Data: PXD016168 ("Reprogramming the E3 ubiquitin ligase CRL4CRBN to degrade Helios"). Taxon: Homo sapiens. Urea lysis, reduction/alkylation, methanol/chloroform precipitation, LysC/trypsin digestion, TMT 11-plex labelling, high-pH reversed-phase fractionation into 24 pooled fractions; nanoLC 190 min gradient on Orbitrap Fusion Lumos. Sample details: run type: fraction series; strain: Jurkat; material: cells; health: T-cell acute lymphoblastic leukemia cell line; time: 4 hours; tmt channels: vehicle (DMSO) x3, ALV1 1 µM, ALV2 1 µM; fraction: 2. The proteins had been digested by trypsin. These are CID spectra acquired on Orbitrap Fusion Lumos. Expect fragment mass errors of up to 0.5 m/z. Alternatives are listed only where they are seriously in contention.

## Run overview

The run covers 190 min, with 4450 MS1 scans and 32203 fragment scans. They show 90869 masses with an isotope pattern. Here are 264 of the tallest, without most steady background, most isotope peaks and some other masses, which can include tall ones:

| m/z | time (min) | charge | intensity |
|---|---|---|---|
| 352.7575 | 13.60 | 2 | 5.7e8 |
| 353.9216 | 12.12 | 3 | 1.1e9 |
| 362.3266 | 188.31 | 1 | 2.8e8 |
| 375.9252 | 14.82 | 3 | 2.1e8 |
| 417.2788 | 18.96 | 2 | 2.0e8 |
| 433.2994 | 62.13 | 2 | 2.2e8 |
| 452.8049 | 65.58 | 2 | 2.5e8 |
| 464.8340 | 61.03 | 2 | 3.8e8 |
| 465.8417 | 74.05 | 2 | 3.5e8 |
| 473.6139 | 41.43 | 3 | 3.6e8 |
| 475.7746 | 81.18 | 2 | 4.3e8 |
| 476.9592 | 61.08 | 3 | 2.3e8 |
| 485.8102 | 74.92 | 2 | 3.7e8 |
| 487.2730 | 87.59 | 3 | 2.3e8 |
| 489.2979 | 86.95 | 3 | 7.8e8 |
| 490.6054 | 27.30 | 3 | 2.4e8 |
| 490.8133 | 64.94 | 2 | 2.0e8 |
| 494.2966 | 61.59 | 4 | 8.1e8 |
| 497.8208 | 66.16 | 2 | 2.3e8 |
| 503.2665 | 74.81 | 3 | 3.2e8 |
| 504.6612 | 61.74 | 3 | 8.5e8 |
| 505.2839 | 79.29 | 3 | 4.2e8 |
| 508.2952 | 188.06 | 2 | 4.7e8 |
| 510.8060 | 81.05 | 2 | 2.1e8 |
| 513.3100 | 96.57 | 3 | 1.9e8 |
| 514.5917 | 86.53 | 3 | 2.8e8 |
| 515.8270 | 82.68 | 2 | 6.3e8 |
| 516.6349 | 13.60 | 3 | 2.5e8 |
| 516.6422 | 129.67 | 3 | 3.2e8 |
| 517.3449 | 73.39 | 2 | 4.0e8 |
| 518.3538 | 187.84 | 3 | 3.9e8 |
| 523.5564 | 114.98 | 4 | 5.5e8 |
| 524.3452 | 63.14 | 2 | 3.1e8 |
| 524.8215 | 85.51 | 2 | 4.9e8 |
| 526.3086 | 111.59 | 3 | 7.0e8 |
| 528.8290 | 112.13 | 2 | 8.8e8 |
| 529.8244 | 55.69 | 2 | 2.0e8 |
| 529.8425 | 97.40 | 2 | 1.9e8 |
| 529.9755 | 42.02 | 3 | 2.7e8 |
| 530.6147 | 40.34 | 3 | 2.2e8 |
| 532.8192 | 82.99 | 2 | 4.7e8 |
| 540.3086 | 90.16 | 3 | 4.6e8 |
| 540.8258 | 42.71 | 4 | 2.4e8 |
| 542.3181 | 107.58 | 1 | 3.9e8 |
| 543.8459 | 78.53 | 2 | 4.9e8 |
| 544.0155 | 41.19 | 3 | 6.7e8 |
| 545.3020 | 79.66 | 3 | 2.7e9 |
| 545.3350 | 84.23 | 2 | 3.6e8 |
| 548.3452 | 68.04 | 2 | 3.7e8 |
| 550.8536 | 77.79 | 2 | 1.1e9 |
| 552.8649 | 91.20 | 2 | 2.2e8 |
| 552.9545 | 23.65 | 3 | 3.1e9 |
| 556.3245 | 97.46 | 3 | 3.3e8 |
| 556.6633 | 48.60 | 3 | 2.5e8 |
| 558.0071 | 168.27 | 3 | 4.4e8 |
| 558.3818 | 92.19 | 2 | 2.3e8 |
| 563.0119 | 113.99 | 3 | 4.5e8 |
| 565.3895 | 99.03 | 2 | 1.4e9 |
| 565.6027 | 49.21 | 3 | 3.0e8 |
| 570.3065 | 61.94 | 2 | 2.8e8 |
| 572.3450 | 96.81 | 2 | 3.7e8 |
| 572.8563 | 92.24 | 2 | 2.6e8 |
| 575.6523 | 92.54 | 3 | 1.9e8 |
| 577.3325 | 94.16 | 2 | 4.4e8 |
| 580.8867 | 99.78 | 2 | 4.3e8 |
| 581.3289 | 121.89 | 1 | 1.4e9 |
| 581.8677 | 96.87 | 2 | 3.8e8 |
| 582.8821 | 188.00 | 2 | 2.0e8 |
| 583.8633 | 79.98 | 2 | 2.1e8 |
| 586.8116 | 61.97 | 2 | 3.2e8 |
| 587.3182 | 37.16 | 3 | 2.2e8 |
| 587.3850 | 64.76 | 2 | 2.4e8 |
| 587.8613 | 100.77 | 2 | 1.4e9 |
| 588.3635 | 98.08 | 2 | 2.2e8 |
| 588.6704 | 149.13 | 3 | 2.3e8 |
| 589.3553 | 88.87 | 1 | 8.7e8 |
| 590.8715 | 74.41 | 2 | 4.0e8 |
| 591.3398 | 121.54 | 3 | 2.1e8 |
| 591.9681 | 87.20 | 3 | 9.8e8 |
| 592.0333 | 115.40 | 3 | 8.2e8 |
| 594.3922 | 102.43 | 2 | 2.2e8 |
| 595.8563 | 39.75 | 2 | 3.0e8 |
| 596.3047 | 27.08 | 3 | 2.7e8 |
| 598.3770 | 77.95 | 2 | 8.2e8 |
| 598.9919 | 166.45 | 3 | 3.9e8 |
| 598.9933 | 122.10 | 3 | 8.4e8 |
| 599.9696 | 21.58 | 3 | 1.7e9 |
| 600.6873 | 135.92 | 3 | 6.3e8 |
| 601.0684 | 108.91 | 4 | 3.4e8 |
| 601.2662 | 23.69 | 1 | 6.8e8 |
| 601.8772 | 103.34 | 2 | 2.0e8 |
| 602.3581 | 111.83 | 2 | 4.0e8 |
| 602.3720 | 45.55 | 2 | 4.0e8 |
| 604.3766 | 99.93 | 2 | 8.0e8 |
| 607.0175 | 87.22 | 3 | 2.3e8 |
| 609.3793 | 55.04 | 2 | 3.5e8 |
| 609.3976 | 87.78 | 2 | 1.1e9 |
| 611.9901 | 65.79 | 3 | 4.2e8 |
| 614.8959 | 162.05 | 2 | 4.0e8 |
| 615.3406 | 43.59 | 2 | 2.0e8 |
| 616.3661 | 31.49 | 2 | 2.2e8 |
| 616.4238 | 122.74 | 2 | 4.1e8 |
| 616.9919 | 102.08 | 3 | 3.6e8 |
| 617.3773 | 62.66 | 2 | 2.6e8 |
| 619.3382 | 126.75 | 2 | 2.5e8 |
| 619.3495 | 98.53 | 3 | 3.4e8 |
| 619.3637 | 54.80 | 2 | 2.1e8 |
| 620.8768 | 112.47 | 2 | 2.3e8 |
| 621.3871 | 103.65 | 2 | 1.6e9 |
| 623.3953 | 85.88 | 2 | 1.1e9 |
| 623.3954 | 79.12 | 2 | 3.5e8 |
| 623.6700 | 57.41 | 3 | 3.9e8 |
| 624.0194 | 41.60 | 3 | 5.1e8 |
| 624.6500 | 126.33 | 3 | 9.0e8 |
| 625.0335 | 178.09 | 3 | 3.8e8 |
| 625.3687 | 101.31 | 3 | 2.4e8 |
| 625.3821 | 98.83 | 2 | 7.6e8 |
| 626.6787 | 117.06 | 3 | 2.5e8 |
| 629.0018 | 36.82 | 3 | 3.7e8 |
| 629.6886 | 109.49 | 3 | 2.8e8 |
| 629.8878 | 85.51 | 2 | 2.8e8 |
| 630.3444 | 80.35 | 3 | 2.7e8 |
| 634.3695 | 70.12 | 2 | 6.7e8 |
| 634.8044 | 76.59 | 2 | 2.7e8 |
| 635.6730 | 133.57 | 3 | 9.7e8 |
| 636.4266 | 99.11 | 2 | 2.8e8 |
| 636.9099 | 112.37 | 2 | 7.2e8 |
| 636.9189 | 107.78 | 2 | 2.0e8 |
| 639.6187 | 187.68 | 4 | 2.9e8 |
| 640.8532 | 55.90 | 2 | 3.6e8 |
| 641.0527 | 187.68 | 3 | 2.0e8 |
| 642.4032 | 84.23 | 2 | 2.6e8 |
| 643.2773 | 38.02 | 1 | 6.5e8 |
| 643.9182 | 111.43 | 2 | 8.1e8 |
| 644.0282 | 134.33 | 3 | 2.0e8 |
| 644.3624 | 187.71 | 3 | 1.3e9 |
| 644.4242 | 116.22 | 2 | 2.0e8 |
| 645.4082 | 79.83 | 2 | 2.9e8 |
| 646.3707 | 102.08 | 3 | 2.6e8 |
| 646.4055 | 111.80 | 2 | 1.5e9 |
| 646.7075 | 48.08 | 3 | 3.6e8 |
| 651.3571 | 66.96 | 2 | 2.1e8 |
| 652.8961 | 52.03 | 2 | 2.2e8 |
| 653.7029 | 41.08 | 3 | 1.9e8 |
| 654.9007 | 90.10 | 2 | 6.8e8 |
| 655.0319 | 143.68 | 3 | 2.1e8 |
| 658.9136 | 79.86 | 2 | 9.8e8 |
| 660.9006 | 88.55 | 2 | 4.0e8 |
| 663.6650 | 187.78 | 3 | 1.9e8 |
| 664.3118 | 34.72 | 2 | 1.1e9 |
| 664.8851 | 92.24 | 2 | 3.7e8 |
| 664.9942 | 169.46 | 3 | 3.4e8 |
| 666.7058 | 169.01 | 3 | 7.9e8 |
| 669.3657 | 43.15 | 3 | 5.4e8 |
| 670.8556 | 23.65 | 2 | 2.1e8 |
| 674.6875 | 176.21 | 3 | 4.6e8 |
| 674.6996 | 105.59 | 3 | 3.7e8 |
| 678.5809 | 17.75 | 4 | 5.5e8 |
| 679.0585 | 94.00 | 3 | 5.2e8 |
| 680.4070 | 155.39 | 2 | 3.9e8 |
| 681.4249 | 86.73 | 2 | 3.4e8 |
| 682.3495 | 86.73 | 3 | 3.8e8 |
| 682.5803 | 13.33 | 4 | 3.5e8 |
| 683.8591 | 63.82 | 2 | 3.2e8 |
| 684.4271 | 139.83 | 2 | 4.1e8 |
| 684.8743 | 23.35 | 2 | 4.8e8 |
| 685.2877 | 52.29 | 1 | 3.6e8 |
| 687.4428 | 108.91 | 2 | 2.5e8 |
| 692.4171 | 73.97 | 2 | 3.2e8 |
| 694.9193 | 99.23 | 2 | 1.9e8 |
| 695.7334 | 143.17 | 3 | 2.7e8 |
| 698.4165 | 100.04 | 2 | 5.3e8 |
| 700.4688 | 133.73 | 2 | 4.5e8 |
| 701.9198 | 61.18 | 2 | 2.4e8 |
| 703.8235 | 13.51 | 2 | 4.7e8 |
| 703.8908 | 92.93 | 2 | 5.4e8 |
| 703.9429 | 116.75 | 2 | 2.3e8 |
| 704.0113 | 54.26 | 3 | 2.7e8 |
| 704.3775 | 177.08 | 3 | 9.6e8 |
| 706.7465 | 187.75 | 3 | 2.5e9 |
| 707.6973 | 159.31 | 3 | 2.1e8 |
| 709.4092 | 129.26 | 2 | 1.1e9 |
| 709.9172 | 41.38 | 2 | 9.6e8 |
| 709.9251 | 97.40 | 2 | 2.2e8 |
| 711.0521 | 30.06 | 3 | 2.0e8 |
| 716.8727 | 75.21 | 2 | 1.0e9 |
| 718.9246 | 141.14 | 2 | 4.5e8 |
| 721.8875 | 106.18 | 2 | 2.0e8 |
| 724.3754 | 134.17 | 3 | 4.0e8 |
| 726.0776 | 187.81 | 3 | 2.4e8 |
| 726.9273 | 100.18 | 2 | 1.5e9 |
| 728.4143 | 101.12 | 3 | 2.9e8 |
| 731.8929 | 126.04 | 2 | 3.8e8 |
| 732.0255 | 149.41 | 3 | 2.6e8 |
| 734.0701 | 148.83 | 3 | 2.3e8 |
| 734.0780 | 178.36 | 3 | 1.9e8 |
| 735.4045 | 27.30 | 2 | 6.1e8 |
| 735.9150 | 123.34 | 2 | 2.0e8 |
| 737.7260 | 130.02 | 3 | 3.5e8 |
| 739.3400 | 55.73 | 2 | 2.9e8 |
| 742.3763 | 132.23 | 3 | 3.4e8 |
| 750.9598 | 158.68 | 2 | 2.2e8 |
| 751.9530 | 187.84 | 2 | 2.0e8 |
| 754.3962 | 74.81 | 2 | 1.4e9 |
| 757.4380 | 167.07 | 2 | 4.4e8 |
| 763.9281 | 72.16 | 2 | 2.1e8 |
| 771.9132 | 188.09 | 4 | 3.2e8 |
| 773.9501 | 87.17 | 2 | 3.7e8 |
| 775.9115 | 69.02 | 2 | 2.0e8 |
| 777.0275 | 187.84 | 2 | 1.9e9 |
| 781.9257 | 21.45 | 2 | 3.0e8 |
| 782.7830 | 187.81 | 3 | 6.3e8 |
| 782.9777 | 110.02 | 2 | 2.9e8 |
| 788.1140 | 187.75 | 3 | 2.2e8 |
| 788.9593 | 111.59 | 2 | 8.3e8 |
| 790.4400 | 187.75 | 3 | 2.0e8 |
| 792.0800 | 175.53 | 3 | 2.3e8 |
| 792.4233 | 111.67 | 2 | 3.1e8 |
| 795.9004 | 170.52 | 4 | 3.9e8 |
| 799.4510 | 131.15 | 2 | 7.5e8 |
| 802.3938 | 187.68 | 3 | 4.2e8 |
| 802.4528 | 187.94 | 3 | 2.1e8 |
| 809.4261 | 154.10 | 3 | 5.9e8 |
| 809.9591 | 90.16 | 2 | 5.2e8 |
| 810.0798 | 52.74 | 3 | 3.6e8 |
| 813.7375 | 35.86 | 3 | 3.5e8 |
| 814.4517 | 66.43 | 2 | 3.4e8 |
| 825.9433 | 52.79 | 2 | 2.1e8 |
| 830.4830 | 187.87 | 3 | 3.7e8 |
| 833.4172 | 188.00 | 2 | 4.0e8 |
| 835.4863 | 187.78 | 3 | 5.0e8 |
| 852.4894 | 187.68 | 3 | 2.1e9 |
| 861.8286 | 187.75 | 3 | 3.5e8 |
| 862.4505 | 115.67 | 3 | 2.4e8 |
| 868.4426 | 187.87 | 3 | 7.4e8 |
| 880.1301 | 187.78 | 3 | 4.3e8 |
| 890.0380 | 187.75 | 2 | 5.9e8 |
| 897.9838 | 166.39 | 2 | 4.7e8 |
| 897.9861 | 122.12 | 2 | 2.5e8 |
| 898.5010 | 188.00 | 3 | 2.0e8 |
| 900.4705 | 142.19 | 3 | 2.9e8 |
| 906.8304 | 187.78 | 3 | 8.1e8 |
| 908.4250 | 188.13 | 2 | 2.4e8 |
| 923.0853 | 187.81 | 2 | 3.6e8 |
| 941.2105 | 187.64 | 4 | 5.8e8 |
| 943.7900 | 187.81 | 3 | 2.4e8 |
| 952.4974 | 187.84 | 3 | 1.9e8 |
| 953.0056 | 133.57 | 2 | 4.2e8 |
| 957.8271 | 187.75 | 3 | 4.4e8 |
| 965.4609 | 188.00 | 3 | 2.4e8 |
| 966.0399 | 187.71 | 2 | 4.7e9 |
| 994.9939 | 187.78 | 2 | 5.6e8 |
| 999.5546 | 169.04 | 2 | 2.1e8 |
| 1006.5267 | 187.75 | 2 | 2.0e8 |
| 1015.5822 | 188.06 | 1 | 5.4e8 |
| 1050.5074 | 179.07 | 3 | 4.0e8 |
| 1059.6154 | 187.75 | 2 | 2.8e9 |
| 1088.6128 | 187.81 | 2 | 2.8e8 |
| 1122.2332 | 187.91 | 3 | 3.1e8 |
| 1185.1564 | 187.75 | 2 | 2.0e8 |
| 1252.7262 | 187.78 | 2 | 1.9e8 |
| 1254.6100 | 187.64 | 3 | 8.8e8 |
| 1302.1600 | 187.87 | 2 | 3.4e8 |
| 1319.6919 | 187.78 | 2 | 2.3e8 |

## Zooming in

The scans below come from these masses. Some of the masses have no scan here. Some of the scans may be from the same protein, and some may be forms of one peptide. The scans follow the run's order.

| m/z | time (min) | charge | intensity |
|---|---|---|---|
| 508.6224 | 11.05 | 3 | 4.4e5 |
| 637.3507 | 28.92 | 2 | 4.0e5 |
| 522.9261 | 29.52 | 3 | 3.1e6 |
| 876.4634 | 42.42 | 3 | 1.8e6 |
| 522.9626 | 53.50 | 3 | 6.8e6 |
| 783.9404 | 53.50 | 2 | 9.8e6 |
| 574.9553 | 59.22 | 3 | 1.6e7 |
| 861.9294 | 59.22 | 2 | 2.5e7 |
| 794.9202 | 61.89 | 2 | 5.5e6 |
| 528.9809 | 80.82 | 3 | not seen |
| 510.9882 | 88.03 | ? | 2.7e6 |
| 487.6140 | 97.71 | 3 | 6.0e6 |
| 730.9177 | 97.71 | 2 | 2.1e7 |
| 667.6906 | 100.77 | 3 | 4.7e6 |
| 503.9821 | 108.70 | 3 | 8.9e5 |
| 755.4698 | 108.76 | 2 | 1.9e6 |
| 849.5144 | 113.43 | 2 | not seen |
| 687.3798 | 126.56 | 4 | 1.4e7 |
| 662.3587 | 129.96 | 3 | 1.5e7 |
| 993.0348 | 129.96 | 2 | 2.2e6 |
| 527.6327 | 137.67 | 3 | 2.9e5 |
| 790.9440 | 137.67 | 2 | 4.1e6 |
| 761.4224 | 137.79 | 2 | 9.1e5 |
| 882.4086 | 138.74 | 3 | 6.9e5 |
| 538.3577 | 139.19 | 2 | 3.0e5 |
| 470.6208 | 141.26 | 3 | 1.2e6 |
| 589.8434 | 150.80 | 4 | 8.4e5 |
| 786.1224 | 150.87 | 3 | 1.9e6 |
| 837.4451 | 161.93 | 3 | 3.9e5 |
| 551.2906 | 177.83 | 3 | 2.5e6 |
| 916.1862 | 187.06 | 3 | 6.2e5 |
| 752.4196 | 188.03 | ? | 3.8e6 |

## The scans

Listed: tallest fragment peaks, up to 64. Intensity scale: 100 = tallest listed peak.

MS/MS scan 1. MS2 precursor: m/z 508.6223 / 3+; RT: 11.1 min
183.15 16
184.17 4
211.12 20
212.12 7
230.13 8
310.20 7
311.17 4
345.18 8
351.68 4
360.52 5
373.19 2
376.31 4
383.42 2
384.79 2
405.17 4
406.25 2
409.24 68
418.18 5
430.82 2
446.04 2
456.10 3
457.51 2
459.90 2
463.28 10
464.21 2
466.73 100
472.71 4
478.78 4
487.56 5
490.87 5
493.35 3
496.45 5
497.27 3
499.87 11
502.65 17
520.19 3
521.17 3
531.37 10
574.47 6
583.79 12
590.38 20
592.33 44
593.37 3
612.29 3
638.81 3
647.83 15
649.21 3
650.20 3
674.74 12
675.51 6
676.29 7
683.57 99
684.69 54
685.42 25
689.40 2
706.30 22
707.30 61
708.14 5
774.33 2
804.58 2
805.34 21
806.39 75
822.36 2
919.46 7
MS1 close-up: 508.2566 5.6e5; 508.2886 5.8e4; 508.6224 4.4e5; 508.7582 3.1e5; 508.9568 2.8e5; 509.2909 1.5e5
Identified fragments:
ion	m/z
b1	345.18
y1	376.31
b3^2+	409.24
y2	463.28
y2 isotope	464.21
b4^2+	466.73
precursor-18^3+	502.65
b5^2+	531.37
y6^2+	590.38
y3	592.33
y3 isotope	593.37
b2-17	685.42
y4	707.30
y4 isotope	708.14
y5-17	805.34
y5	822.36
Candidates: {"[TMT6plex]-DK[TMT6plex]DDESK[TMT6plex]": "99%"}

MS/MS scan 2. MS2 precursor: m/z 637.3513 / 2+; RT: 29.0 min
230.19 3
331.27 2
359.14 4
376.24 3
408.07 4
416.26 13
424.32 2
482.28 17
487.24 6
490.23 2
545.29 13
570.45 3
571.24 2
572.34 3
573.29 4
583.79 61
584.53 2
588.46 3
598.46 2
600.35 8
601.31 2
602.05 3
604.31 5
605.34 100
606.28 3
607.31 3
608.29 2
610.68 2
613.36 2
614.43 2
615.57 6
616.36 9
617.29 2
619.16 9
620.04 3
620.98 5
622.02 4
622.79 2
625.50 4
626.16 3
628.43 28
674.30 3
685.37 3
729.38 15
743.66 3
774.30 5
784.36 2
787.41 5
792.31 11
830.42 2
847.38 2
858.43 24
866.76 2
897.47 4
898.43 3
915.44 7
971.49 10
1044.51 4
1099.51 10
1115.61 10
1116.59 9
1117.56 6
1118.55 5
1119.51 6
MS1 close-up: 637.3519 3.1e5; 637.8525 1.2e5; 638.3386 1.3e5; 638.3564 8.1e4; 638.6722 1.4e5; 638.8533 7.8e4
Identified fragments:
ion	m/z
a1	331.27
b1	359.14
y3	416.26
b2	487.24
y4	545.29
a3	572.34
b3	600.35
b3 isotope	601.31
precursor-18^2+	628.43
y5	674.30
b4	729.38
y6	787.41
a5	830.42
b5	858.43
y7-18	897.47
y7	915.44
b6	971.49
b7	1099.51
Candidates: {"[TMT6plex]-EQIEELQR": "98%"}

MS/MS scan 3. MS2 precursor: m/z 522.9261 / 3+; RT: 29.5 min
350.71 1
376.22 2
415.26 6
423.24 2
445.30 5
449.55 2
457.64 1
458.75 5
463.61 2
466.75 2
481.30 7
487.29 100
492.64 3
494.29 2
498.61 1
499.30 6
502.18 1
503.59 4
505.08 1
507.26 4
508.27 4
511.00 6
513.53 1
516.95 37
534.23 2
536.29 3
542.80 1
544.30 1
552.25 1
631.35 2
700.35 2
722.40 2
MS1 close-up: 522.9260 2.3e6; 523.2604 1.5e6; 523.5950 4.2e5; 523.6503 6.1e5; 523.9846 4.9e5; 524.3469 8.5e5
Identified fragments: none made
Candidates: not identified

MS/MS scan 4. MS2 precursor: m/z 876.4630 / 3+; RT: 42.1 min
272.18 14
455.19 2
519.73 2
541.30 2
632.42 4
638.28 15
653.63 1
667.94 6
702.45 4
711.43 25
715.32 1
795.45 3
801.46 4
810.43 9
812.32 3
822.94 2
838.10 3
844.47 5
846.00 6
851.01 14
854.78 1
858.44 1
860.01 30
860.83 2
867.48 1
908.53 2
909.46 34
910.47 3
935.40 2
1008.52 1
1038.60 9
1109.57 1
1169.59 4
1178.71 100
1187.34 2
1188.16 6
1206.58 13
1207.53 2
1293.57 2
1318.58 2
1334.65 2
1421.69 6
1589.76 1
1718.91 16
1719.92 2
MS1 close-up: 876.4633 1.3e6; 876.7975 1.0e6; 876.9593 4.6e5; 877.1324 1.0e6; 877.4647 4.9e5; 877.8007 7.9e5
Identified fragments:
ion	m/z
y2	272.18
b11^2+	632.42
y13-18^2+	638.28
b12^2+	667.94
b13-18^2+	702.45
b13^2+	711.43
y7	715.32
b15-18^2+	801.46
b15^2+	810.43
y8	812.32
b16-18^2+	851.01
b16^2+	860.01
y9	909.46
y9 isotope	910.47
y10	1008.52
b9	1038.60
y11	1109.57
b23-18^2+	1169.59
b23^2+	1178.71
y12	1206.58
y12 isotope	1207.53
y13	1293.57
b12	1334.65
b13	1421.69
y16	1589.76
b16	1718.91
b16 isotope	1719.92
Candidates: {"[TMT6plex]-RPEAGGGALPQASPTVPPPGSSDPR": "90%"}

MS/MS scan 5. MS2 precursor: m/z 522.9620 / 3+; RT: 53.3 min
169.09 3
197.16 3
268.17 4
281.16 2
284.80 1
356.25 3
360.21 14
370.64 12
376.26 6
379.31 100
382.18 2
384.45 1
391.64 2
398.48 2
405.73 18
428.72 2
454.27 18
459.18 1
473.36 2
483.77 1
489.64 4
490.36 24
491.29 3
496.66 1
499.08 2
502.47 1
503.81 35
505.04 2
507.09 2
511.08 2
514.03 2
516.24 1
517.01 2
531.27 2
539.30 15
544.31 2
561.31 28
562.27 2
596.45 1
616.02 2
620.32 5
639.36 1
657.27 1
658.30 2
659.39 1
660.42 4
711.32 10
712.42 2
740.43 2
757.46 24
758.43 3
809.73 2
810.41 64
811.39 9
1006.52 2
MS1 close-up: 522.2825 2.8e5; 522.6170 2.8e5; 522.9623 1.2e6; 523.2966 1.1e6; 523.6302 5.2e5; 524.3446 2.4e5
Identified fragments:
ion	m/z
y3^2+	281.16
y5-17^2+ or y5-18^2+	370.64
y1	376.26
y5^2+	379.31
b5^2+	405.73
b6^2+	454.27
y2	490.36
y2 isotope	491.29
b7^2+	503.81
precursor-18^3+	517.01
b8^2+	539.30
y3	561.31
y3 isotope	562.27
y4	660.42
b4	711.32
b4 isotope	712.42
y5	757.46
y5 isotope	758.43
b5	810.41
b5 isotope	811.39
b7	1006.52
Candidates: {"[TMT6plex]-TYGC[Carbamidomethyl]VPVANK[TMT6plex]": "99%"}

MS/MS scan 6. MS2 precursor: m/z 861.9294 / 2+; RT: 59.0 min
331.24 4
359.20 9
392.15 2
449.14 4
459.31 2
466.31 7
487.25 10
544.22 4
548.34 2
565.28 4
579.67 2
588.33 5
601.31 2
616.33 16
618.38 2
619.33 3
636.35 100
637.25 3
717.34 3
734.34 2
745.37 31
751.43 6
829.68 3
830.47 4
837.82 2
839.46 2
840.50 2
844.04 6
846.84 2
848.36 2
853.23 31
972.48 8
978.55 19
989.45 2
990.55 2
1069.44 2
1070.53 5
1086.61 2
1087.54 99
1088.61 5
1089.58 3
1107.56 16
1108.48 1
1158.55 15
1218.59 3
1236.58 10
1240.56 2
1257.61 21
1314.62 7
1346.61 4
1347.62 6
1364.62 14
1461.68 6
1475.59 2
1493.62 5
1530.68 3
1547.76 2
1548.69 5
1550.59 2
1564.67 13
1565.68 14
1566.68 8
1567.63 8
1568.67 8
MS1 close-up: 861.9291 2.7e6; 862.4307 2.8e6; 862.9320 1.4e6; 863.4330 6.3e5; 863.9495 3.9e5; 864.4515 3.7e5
Identified fragments:
ion	m/z
a1	331.24
b1	359.20
y4-17	449.14
a2	459.31
y4	466.31
b2	487.25
y5	565.28
a3	588.33
b3	616.33
y6-18	618.38
y6-17	619.33
y6	636.35
y6 isotope	637.25
a4	717.34
b4	745.37
y7	751.43
a5	830.47
y8-17	848.36
precursor-18^2+	853.23
b6	972.48
y9	978.55
b7-17	1070.53
b7	1087.54
b7 isotope	1088.61
y10	1107.56
y10 isotope	1108.48
b8	1158.55
y11-18	1218.59
y11	1236.58
b9-17	1240.56
b9	1257.61
b10	1314.62
y12-18	1346.61
y12-17	1347.62
y12	1364.62
b11	1461.68
b12-18	1530.68
b12	1548.69
Candidates: {"[TMT6plex]-EQEELNDAVGFSR": "99%"}

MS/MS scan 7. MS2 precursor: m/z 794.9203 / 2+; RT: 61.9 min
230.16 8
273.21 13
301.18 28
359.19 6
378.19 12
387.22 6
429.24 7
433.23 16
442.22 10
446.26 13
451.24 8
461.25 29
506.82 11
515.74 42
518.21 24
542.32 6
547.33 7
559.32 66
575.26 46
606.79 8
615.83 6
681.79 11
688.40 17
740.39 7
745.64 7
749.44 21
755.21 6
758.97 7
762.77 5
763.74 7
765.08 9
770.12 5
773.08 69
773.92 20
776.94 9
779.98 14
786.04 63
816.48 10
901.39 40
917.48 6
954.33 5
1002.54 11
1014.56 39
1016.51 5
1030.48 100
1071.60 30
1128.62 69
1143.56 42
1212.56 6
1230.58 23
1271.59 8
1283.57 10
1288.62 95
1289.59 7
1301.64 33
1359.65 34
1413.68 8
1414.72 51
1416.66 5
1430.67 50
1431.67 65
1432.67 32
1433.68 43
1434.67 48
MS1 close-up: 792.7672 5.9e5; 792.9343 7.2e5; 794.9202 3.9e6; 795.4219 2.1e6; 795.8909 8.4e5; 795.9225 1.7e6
Identified fragments:
ion	m/z
a1	273.21
b1	301.18
y3	359.19
y4-17	429.24
a2	433.23
y4	446.26
b2	461.25
b3	518.21
y5-17	542.32
a4	547.33
y5	559.32
b4	575.26
y6	688.40
b6-18	755.21
precursor-18^2+	786.04
y7	816.48
b7	901.39
y8	917.48
a8	1002.54
y9	1014.56
b8	1030.48
y10	1071.60
y11	1128.62
b9	1143.56
b10-18	1212.56
b10	1230.58
y12-17	1271.59
b11-18	1283.57
y12	1288.62
y12 isotope	1289.59
b11	1301.64
b12	1414.72
Candidates: {"[TMT6plex]-AC[Carbamidomethyl]GGPTQELSALR": "99%"}

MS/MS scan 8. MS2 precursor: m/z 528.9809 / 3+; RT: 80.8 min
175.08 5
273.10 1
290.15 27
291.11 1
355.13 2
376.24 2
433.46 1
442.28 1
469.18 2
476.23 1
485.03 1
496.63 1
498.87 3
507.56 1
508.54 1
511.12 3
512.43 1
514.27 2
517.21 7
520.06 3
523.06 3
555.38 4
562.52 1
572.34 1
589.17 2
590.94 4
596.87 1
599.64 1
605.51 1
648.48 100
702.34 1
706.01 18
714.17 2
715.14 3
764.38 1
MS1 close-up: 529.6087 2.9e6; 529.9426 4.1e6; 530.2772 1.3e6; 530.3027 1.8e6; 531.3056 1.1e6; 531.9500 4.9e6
Identified fragments:
ion	m/z
y1	175.08
y2	290.15
b7^2+	498.87
precursor-18^3+	523.06
b8^2+	555.38
b9^2+	590.94
b10^2+	648.48
b11^2+	706.01
Candidates: {"[TMT6plex]-SRPVLTLLADDR": "99%"}

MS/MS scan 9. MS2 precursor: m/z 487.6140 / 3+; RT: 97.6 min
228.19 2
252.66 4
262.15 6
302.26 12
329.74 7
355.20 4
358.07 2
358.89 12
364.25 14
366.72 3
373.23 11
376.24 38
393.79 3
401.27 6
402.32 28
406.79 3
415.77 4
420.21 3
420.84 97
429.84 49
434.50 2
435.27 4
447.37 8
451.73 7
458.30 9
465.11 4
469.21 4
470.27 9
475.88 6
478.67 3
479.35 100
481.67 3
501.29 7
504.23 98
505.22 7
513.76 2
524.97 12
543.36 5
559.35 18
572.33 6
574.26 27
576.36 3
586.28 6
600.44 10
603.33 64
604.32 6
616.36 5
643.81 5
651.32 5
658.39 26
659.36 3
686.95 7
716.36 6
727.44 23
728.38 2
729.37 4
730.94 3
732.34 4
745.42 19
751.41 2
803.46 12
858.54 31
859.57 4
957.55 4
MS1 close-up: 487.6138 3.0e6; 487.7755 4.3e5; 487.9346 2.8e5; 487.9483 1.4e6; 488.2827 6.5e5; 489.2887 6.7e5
Identified fragments:
ion	m/z
y4^2+	252.66
y2	262.15
y5^2+	302.26
y6^2+	358.89
b5-18^2+	364.25
b5^2+	373.23
y3	376.24
y7^2+	402.32
b6-18^2+	420.84
b6^2+	429.84
y8^2+	451.73
b7-18^2+	470.27
b7^2+	479.35
y4	504.23
y4 isotope	505.22
b3	559.35
b9^2+	600.44
y5	603.33
y5 isotope	604.32
b4	658.39
b4 isotope	659.36
y6	716.36
b5-18	727.44
b5-18 isotope	728.38
b5	745.42
y7	803.46
b6	858.54
b6 isotope	859.57
b7	957.55
Candidates: {"[TMT6plex]-ESLVSLVQNSR": "99%"}

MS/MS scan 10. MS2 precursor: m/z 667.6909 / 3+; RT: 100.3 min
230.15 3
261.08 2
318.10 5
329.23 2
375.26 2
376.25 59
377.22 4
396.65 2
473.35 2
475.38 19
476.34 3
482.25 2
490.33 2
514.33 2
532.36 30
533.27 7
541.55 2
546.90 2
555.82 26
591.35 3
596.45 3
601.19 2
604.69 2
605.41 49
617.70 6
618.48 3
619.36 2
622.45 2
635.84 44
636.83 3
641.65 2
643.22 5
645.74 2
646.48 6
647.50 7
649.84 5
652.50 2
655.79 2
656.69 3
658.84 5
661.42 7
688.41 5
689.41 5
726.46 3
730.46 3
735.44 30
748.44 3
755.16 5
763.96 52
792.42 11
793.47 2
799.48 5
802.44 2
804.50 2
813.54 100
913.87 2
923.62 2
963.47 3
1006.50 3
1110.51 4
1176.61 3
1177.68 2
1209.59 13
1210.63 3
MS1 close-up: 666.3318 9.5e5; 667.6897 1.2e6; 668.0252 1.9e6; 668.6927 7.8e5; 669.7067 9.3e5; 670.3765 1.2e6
Identified fragments:
ion	m/z
b1	329.23
y1	376.25
y1 isotope	377.22
y2	475.38
b7^2+	482.25
y3-18	514.33
y3	532.36
y3 isotope	533.27
b8^2+	555.82
b9^2+	605.41
y10^2+	655.79
y4	661.42
b11^2+	735.44
b5	748.44
y5	792.42
y5 isotope	793.47
b13^2+	813.54
b7	963.47
b8	1110.51
b9	1209.59
b9 isotope	1210.63
Candidates: {"[TMT6plex]-VM[Oxidation]NTGSQFVMEGVK[TMT6plex]": "99%"}

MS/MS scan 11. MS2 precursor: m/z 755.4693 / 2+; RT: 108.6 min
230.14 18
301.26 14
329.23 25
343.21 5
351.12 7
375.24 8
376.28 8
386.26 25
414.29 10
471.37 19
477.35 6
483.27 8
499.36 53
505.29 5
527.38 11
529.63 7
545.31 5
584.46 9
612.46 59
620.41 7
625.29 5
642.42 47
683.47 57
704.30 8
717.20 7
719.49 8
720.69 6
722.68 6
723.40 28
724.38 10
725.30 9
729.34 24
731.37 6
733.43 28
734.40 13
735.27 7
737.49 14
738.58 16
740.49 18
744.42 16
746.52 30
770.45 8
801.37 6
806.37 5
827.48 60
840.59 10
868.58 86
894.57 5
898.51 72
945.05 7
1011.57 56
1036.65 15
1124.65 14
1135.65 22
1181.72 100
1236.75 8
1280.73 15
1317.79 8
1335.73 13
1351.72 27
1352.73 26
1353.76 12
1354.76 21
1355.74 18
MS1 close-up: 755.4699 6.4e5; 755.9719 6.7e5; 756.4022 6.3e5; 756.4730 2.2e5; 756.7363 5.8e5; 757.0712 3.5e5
Identified fragments:
ion	m/z
a1	301.26
b1	329.23
y3	375.24
b2	386.26
y8^2+	414.29
a3	471.37
b3	499.36
y5-18	527.38
y5	545.31
a4	584.46
b4	612.46
y6-17	625.29
y6	642.42
b5	683.47
b6	740.49
precursor-18^2+	746.52
y7	770.45
y8	827.48
a7	840.59
b7	868.58
y9	898.51
y10	1011.57
b9	1036.65
y11	1124.65
b10	1135.65
y12	1181.72
b11	1236.75
b12-18	1317.79
b12	1335.73
Candidates: {"[TMT6plex]-VGLLAGQPAVTVR": "99%"}

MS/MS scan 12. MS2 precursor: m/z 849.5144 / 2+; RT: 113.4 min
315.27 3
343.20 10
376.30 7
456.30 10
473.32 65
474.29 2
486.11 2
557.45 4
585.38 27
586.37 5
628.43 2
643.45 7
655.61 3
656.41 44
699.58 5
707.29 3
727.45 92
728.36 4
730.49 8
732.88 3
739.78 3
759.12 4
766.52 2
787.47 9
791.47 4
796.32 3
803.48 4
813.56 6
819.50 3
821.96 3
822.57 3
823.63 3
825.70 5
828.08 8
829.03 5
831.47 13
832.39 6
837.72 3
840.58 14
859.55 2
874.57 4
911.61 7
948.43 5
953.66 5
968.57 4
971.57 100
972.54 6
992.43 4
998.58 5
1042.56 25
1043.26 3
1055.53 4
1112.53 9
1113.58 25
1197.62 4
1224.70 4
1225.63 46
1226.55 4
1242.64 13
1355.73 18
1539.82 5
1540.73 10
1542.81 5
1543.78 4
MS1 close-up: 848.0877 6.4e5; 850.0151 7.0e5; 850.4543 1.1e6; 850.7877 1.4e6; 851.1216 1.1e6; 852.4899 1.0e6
Identified fragments:
ion	m/z
a1	315.27
b1	343.20
y1	376.30
b2	456.30
y2	473.32
y2 isotope	474.29
b3	585.38
y3	586.37
a4	628.43
y4	643.45
b4	656.41
a5	699.58
b5	727.45
b5 isotope	728.36
y5	730.49
y6	787.47
precursor-18^2+	840.58
y7	874.57
b7	911.61
b8	968.57
y8	971.57
y8 isotope	972.54
y9	1042.56
b9	1055.53
b10	1112.53
y10	1113.58
y11-18	1224.70
b11	1225.63
b11 isotope	1226.55
y11	1242.64
y12	1355.73
Candidates: {"[TMT6plex]-LLEAAPSGSGLPK[TMT6plex]": "99%"}

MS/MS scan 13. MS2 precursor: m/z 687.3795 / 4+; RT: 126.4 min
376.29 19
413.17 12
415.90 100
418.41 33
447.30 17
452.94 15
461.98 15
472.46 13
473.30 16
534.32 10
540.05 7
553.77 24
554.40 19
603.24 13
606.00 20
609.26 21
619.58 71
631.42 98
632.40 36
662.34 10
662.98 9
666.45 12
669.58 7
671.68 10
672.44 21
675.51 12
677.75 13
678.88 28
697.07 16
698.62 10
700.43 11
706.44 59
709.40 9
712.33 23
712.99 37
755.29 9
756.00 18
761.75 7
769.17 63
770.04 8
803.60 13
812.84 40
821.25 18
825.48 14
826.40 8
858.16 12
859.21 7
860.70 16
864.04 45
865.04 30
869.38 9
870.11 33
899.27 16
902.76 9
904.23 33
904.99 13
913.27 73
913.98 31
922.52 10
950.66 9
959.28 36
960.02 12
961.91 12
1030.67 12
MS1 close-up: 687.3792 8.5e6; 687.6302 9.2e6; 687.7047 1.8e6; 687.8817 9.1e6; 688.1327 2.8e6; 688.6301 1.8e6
Identified fragments:
ion	m/z
y1	376.29
b3^2+	415.90
y2	447.30
y7^2+	461.98
b4^2+	472.46
y3	534.32
y10^2+	606.00
b6^2+	619.58
y4	631.42
y4 isotope	632.40
y11^2+	662.34
b14^3+	706.44
b8^2+	769.17
b9^2+	812.84
y13^2+	821.25
y6	825.48
y6 isotope	826.40
b10^2+	869.38
y14^2+	902.76
b11^2+	913.27
y7	922.52
y15^2+	959.28
b12^2+	961.91
Candidates: {"[TMT6plex]-K[TMT6plex]QDLYMWLSNSPHGPSAK[TMT6plex]": "99%"}

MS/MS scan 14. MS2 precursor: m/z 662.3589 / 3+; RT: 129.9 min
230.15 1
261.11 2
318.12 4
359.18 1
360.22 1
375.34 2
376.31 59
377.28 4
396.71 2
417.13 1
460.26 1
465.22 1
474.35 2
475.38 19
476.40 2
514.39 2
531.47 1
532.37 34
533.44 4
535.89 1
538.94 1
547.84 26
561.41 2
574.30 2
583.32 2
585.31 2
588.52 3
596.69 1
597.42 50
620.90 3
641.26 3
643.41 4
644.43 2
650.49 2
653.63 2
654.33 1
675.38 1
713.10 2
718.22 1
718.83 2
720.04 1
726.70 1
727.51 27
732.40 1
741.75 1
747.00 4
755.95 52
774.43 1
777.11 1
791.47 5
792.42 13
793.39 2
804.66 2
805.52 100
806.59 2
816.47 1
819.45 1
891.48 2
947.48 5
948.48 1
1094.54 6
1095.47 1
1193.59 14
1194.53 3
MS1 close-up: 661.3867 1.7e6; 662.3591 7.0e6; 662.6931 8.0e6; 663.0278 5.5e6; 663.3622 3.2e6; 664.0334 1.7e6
Compared with scan 10, the neutral mass is about 16.00 Da lighter. The peaks in common include that scan's y1, y2, y3 and y5. Moved by the same mass, divided by the ion's charge: that scan's b7 to 947.48, b8 to 1094.54, b8^2+ to 547.84, b9 to 1193.59, b9^2+ to 597.42.
Identified fragments:
ion	m/z
y1	376.31
y1 isotope	377.28
y2	475.38
y2 isotope	476.40
y3	532.37
y3 isotope	533.44
b8^2+	547.84
b9-18^2+	588.52
b9^2+	597.42
y4-18	643.41
y4-18 isotope	644.43
b11^2+	727.51
b12-18^2+	747.00
b12^2+	755.95
a6	791.47
y5	792.42
y5 isotope	793.39
b13^2+	805.52
y6	891.48
b7	947.48
b7 isotope	948.48
b8	1094.54
b8 isotope	1095.47
b9	1193.59
b9 isotope	1194.53
Candidates: {"[TMT6plex]-VMNTGSQFVMEGVK[TMT6plex]": "99%"}

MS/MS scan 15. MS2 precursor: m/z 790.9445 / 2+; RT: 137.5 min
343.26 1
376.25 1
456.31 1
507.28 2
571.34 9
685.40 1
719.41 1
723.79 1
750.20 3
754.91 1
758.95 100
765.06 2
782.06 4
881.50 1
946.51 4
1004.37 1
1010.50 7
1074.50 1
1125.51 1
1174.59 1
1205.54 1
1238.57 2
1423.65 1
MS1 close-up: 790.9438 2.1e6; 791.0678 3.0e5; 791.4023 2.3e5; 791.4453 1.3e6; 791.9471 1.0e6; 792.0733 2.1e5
Identified fragments:
ion	m/z
b1	343.26
y1	376.25
b2	456.31
y2	507.28
b3	571.34
b4	685.40
precursor-18^2+	782.06
y6	1010.50
b7	1074.50
b8	1205.54
Candidates: {"[TMT6plex]-ILDNLM[Oxidation]EMK[TMT6plex]": "99%"}

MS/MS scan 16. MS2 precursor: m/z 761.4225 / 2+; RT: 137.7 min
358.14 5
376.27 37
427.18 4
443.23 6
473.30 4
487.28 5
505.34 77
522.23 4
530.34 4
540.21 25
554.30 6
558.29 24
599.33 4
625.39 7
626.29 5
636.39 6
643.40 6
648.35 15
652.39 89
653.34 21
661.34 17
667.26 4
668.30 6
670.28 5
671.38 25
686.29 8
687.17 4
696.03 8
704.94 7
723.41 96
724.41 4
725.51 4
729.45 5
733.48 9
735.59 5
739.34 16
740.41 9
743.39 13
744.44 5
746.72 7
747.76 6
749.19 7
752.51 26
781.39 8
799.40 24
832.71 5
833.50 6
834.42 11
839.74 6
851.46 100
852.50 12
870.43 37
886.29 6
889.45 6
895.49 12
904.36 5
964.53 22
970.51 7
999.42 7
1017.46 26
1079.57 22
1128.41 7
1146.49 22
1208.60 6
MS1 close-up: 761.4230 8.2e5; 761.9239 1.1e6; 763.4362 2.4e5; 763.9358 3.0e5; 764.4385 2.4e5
Identified fragments:
ion	m/z
y1	376.27
b4	443.23
y2-18	487.28
y2	505.34
b5-18	540.21
b5	558.29
y3	652.39
y9^2+	661.34
b6	671.38
y10^2+	704.94
y4	723.41
y4 isotope	724.41
precursor-18^2+	752.51
b7-18	781.39
b7	799.40
y5-18	833.50
y5-17	834.42
y5	851.46
y5 isotope	852.50
b8	870.43
y6	964.53
b9-18	999.42
b9	1017.46
y7	1079.57
b10	1146.49
y8	1208.60
Candidates: {"ISLEDIQAFEK[TMT6plex]": "99%"}

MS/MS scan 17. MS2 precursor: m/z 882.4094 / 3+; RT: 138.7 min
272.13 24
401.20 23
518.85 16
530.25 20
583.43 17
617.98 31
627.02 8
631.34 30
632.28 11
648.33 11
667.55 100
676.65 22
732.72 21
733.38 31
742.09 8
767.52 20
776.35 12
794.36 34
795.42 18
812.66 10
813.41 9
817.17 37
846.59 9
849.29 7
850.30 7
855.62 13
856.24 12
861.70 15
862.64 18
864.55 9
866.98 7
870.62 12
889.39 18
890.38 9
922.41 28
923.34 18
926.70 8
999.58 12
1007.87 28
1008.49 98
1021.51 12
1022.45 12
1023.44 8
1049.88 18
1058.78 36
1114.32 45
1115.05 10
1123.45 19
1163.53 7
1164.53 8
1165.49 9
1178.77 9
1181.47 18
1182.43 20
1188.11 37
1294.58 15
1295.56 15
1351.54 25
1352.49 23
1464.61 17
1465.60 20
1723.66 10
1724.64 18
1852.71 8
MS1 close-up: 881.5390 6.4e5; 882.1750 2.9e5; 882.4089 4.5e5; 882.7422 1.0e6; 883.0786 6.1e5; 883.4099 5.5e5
Identified fragments:
ion	m/z
y2	272.13
y3	401.20
b7^2+	518.85
y4	530.25
b8^2+	583.43
y5	631.34
y5 isotope	632.28
b10-18^2+	667.55
b10^2+	676.65
b5	776.35
y6	794.36
y6 isotope	795.42
b12^2+	812.66
b13^2+	862.64
b6	889.39
b6 isotope	890.38
y7	922.41
y7 isotope	923.34
y16^2+	999.58
b15^2+	1007.87
y8	1021.51
b16^2+	1058.78
b17-18^2+	1114.32
b17^2+	1123.45
y9-18	1163.53
y9-17	1164.53
b8	1165.49
b18-18^2+	1178.77
y9	1181.47
y10	1294.58
y10 isotope	1295.56
b10	1351.54
b10 isotope	1352.49
b11	1464.61
b13	1723.66
Candidates: {"[TMT6plex]-GDMDQIM[Oxidation]ESVLC[Carbamidomethyl]VQYTEEPR": "99%"}

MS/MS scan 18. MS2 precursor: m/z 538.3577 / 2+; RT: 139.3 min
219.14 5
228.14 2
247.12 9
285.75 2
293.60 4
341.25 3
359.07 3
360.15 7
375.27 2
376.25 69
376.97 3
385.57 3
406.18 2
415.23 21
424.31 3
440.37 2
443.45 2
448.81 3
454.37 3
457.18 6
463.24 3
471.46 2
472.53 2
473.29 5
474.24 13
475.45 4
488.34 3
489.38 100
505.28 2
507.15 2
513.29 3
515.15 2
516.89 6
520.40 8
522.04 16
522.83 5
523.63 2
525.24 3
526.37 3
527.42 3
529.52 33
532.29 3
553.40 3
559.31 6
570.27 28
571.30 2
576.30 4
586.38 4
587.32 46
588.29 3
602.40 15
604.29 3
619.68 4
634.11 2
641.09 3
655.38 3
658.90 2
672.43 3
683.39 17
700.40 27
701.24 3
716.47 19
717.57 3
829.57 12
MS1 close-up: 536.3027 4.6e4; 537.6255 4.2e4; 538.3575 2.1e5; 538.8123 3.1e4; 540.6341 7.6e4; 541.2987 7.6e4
Identified fragments:
ion	m/z
a2	219.14
b2	247.12
b3	360.15
y1	376.25
y5^2+	415.23
b4-17	457.18
b4	474.24
y2	489.38
precursor-18^2+	529.52
a5	559.31
b5-17	570.27
b5-17 isotope	571.30
b5	587.32
b5 isotope	588.29
y3	602.40
a6	672.43
b6-17	683.39
b6	700.40
b6 isotope	701.24
y4	716.47
y4 isotope	717.57
y5	829.57
Candidates: {"FVLNLIK[TMT6plex]": "98%"}

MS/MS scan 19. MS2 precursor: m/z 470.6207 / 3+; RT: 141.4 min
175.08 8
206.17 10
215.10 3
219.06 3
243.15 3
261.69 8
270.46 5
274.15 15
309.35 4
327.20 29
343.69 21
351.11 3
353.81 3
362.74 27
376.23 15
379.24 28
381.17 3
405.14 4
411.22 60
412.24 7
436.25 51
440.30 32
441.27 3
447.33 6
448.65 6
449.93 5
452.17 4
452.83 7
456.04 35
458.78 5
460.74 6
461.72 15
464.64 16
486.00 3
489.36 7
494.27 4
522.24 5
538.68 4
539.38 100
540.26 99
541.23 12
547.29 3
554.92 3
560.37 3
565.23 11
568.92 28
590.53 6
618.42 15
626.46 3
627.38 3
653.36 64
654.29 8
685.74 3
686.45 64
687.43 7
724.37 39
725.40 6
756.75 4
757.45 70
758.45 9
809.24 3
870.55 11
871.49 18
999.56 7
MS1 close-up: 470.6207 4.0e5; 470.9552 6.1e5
Identified fragments:
ion	m/z
y1	175.08
y3^2+	206.17
y2	274.15
b1 or y5^2+	327.20
b4^2+	343.69
y6^2+	362.74
b5^2+	379.24
y3	411.22
y7^2+ or b6^2+	436.25
b2	440.30
b2 isotope	441.27
precursor-18^3+	464.64
y8^2+	486.00
y4-18	522.24
b3	539.38
y4	540.26
y4 isotope	541.23
b8^2+	568.92
b9^2+	618.42
y5	653.36
y5 isotope	654.29
b4	686.45
b4 isotope	687.43
y6	724.37
y6 isotope	725.40
b5	757.45
b5 isotope	758.45
b6	870.55
y7	871.49
b7	999.56
Candidates: {"[TMT6plex]-PIVFALEHVR": "99%"}

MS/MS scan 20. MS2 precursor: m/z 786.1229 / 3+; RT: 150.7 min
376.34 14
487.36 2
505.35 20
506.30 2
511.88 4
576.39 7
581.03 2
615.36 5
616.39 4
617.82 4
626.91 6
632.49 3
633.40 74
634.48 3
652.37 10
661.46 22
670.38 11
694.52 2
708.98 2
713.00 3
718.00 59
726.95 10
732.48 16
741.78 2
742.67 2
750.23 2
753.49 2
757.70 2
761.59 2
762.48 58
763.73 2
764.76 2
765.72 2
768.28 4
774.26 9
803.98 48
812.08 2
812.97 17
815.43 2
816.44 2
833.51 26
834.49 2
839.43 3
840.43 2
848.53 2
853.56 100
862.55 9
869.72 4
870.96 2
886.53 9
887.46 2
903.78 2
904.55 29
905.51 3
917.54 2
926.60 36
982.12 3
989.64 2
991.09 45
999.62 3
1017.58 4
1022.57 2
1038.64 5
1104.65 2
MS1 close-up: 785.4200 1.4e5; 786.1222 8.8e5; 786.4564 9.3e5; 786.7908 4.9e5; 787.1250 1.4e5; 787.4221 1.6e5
Identified fragments:
ion	m/z
y1	376.34
y2-18	487.36
y2	505.35
y2 isotope	506.30
b7^2+	511.88
b8^2+	576.39
y3-18	615.36
b9^2+	626.91
y3	633.40
y3 isotope	634.48
b10-18^2+	661.46
b10^2+	670.38
b11-18^2+	718.00
b11^2+	726.95
y4	732.48
b12^2+	762.48
b13-18^2+	803.98
b13^2+	812.97
y5-18	815.43
y5	833.51
y5 isotope	834.49
b14-18^2+	853.56
b14^2+	862.55
y6-18	886.53
y6-18 isotope	887.46
y6	904.55
y6 isotope	905.51
b15^2+	926.60
b16^2+	991.09
y7-18	999.62
y7	1017.58
y8	1104.65
Candidates: {"[TMT6plex]-LHTLSQIETSIATVQEK[TMT6plex]": "99%"}

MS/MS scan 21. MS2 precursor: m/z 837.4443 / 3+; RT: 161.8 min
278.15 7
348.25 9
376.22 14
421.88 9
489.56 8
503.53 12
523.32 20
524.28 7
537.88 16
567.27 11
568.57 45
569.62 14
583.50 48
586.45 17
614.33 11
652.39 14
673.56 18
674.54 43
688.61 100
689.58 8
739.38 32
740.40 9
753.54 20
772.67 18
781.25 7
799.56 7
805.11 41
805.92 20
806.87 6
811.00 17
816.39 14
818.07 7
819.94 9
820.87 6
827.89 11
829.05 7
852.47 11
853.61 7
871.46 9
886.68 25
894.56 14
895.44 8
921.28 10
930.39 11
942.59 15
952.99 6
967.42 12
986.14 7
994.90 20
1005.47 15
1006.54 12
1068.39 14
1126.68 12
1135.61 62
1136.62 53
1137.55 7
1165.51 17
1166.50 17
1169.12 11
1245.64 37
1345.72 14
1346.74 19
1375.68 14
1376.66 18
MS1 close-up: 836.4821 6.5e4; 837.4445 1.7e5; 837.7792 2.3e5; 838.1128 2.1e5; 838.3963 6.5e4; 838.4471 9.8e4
Identified fragments:
ion	m/z
b4^2+	348.25
y1	376.22
b5^2+	421.88
b6^2+	503.53
y2	523.32
y2 isotope	524.28
b3	567.27
y8^2+	568.57
b7^2+	583.50
y3	652.39
y10^2+	673.56
b9^2+	688.61
y4	739.38
y4 isotope	740.40
y11^2+	753.54
b11^2+	772.67
y5	852.47
y5 isotope	853.61
b13^2+	886.68
b14^2+	930.39
y6	967.42
b15^2+	994.90
b6	1005.47
b16^2+	1068.39
y8	1135.61
y8 isotope	1136.62
b7	1165.51
y10	1345.72
b9	1375.68
Candidates: {"[TMT6plex]-TVHQFYC[Carbamidomethyl]PLPADLSEFK[TMT6plex]": "99%"}

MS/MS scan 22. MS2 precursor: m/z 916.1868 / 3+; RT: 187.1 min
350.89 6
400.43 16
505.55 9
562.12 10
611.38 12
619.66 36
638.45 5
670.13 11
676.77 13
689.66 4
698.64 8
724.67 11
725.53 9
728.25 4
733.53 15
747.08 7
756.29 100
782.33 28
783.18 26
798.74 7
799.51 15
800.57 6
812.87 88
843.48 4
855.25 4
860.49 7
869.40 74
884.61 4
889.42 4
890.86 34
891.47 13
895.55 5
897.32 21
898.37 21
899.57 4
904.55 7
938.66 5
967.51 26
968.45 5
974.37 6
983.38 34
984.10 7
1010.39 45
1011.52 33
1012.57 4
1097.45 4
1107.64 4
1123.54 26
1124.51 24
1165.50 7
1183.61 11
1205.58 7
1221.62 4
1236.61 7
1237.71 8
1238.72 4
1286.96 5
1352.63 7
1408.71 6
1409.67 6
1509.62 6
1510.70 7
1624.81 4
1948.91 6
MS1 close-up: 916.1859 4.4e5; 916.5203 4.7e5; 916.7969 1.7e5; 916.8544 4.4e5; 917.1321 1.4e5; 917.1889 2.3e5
Identified fragments:
ion	m/z
b2^2+	350.89
b3^2+	400.43
b5^2+	505.55
b6^2+ or y10^2+	562.12
b7^2+	619.66
b8^2+	670.13
y12^2+	676.77
b9^2+	698.64
b10^2+	756.29
y7	782.33
b3	799.51
b3 isotope	800.57
y15^2+	812.87
y16^2+	869.40
y8	897.32
b14^2+	983.38
y9	1010.39
y9 isotope	1011.52
y10	1123.54
y11	1236.61
b7	1237.71
b7 isotope	1238.72
b20^2+	1286.96
y13	1408.71
y14	1509.62
y15	1624.81
Candidates: {"[TMT6plex]-K[TMT6plex]LVPLLDTGDIIIDGGNSEYR": "99%"}

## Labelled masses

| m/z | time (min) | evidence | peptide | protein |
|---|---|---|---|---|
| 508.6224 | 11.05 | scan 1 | [TMT6plex]-DK[TMT6plex]DDESK[TMT6plex] | SMARCA4 |
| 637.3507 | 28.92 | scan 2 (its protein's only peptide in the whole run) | [TMT6plex]-EQIEELQR | CEP250 (rests on one peptide) |
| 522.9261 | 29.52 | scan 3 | unassigned | - |
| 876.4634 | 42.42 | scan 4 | [TMT6plex]-RPEAGGGALPQASPTVPPPGSSDPR | PLEKHG4 |
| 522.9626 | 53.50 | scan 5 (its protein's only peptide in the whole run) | [TMT6plex]-TYGC[Carbamidomethyl]VPVANK[TMT6plex] | SPAG7 (rests on one peptide) |
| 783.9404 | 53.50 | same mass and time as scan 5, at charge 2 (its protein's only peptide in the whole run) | [TMT6plex]-TYGC[Carbamidomethyl]VPVANK[TMT6plex] | SPAG7 (rests on one peptide) |
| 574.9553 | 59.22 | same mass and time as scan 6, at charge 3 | [TMT6plex]-EQEELNDAVGFSR | PARN |
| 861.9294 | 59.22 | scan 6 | [TMT6plex]-EQEELNDAVGFSR | PARN |
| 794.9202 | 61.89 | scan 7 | [TMT6plex]-AC[Carbamidomethyl]GGPTQELSALR | PLEKHG4 |
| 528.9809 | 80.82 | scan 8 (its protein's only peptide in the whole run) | [TMT6plex]-SRPVLTLLADDR | FBXW9 (rests on one peptide) |
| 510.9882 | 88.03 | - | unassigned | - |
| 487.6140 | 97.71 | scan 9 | [TMT6plex]-ESLVSLVQNSR | MIS12 |
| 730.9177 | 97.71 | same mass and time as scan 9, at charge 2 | [TMT6plex]-ESLVSLVQNSR | MIS12 |
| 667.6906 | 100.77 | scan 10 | [TMT6plex]-VM[Oxidation]NTGSQFVMEGVK[TMT6plex] | SCFD1 |
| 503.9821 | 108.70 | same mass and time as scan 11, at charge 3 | [TMT6plex]-VGLLAGQPAVTVR | SMG1 |
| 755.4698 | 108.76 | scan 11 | [TMT6plex]-VGLLAGQPAVTVR | SMG1 |
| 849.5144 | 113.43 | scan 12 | [TMT6plex]-LLEAAPSGSGLPK[TMT6plex] | PLEKHG4 |
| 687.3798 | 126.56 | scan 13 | [TMT6plex]-K[TMT6plex]QDLYMWLSNSPHGPSAK[TMT6plex] | BRIX1 |
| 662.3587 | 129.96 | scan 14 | [TMT6plex]-VMNTGSQFVMEGVK[TMT6plex] | SCFD1 |
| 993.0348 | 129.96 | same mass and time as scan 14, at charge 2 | [TMT6plex]-VMNTGSQFVMEGVK[TMT6plex] | SCFD1 |
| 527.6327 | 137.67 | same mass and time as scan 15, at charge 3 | [TMT6plex]-ILDNLM[Oxidation]EMK[TMT6plex] | SCFD1 |
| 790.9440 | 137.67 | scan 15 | [TMT6plex]-ILDNLM[Oxidation]EMK[TMT6plex] | SCFD1 |
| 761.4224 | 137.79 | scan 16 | ISLEDIQAFEK[TMT6plex] | DNAJC9 |
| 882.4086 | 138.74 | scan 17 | [TMT6plex]-GDMDQIM[Oxidation]ESVLC[Carbamidomethyl]VQYTEEPR | DNAJC9 |
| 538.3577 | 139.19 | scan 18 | FVLNLIK[TMT6plex] | BRIX1 |
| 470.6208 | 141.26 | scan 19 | [TMT6plex]-PIVFALEHVR | SMG1 |
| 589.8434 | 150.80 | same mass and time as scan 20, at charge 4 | [TMT6plex]-LHTLSQIETSIATVQEK[TMT6plex] | SMG1 |
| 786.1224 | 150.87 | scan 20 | [TMT6plex]-LHTLSQIETSIATVQEK[TMT6plex] | SMG1 |
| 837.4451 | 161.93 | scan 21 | [TMT6plex]-TVHQFYC[Carbamidomethyl]PLPADLSEFK[TMT6plex] | PARN |
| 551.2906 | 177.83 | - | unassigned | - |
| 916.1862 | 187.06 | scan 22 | [TMT6plex]-K[TMT6plex]LVPLLDTGDIIIDGGNSEYR | PGD |
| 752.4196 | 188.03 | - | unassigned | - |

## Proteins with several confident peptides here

- Scans 4, 7 and 12: 3 peptides of Puratrophin-1 (PLEKHG4, Q58EX7). These scans cover residues 163-175, 704-728 and 880-892 of its 1191 residues.
- Scans 6 and 21: 2 peptides of Poly(A)-specific ribonuclease PARN (PARN, O95453). These scans cover residues 260-272 and 296-312 of its 639 residues.
- Scans 10, 14 and 15: 2 peptides of Sec1 family domain-containing protein 1 (SCFD1, Q8WVM8). These scans cover residues 523-536 and 550-558 of its 642 residues.
- Scans 11, 19 and 20: 3 peptides of Serine/threonine-protein kinase SMG1 (SMG1, Q96Q15). These scans cover residues 1037-1049, 2016-2025 and 3233-3249 of its 3661 residues.
- Scans 13 and 18: 2 peptides of Ribosome biogenesis protein BRX1 homolog (BRIX1, Q8TDN6). These scans cover residues 123-140 and 236-242 of its 353 residues.
- Scans 16 and 17: 2 peptides of DnaJ homolog subfamily C member 9 (DNAJC9, Q8WXX5). These scans cover residues 108-118 and 139-158 of its 260 residues.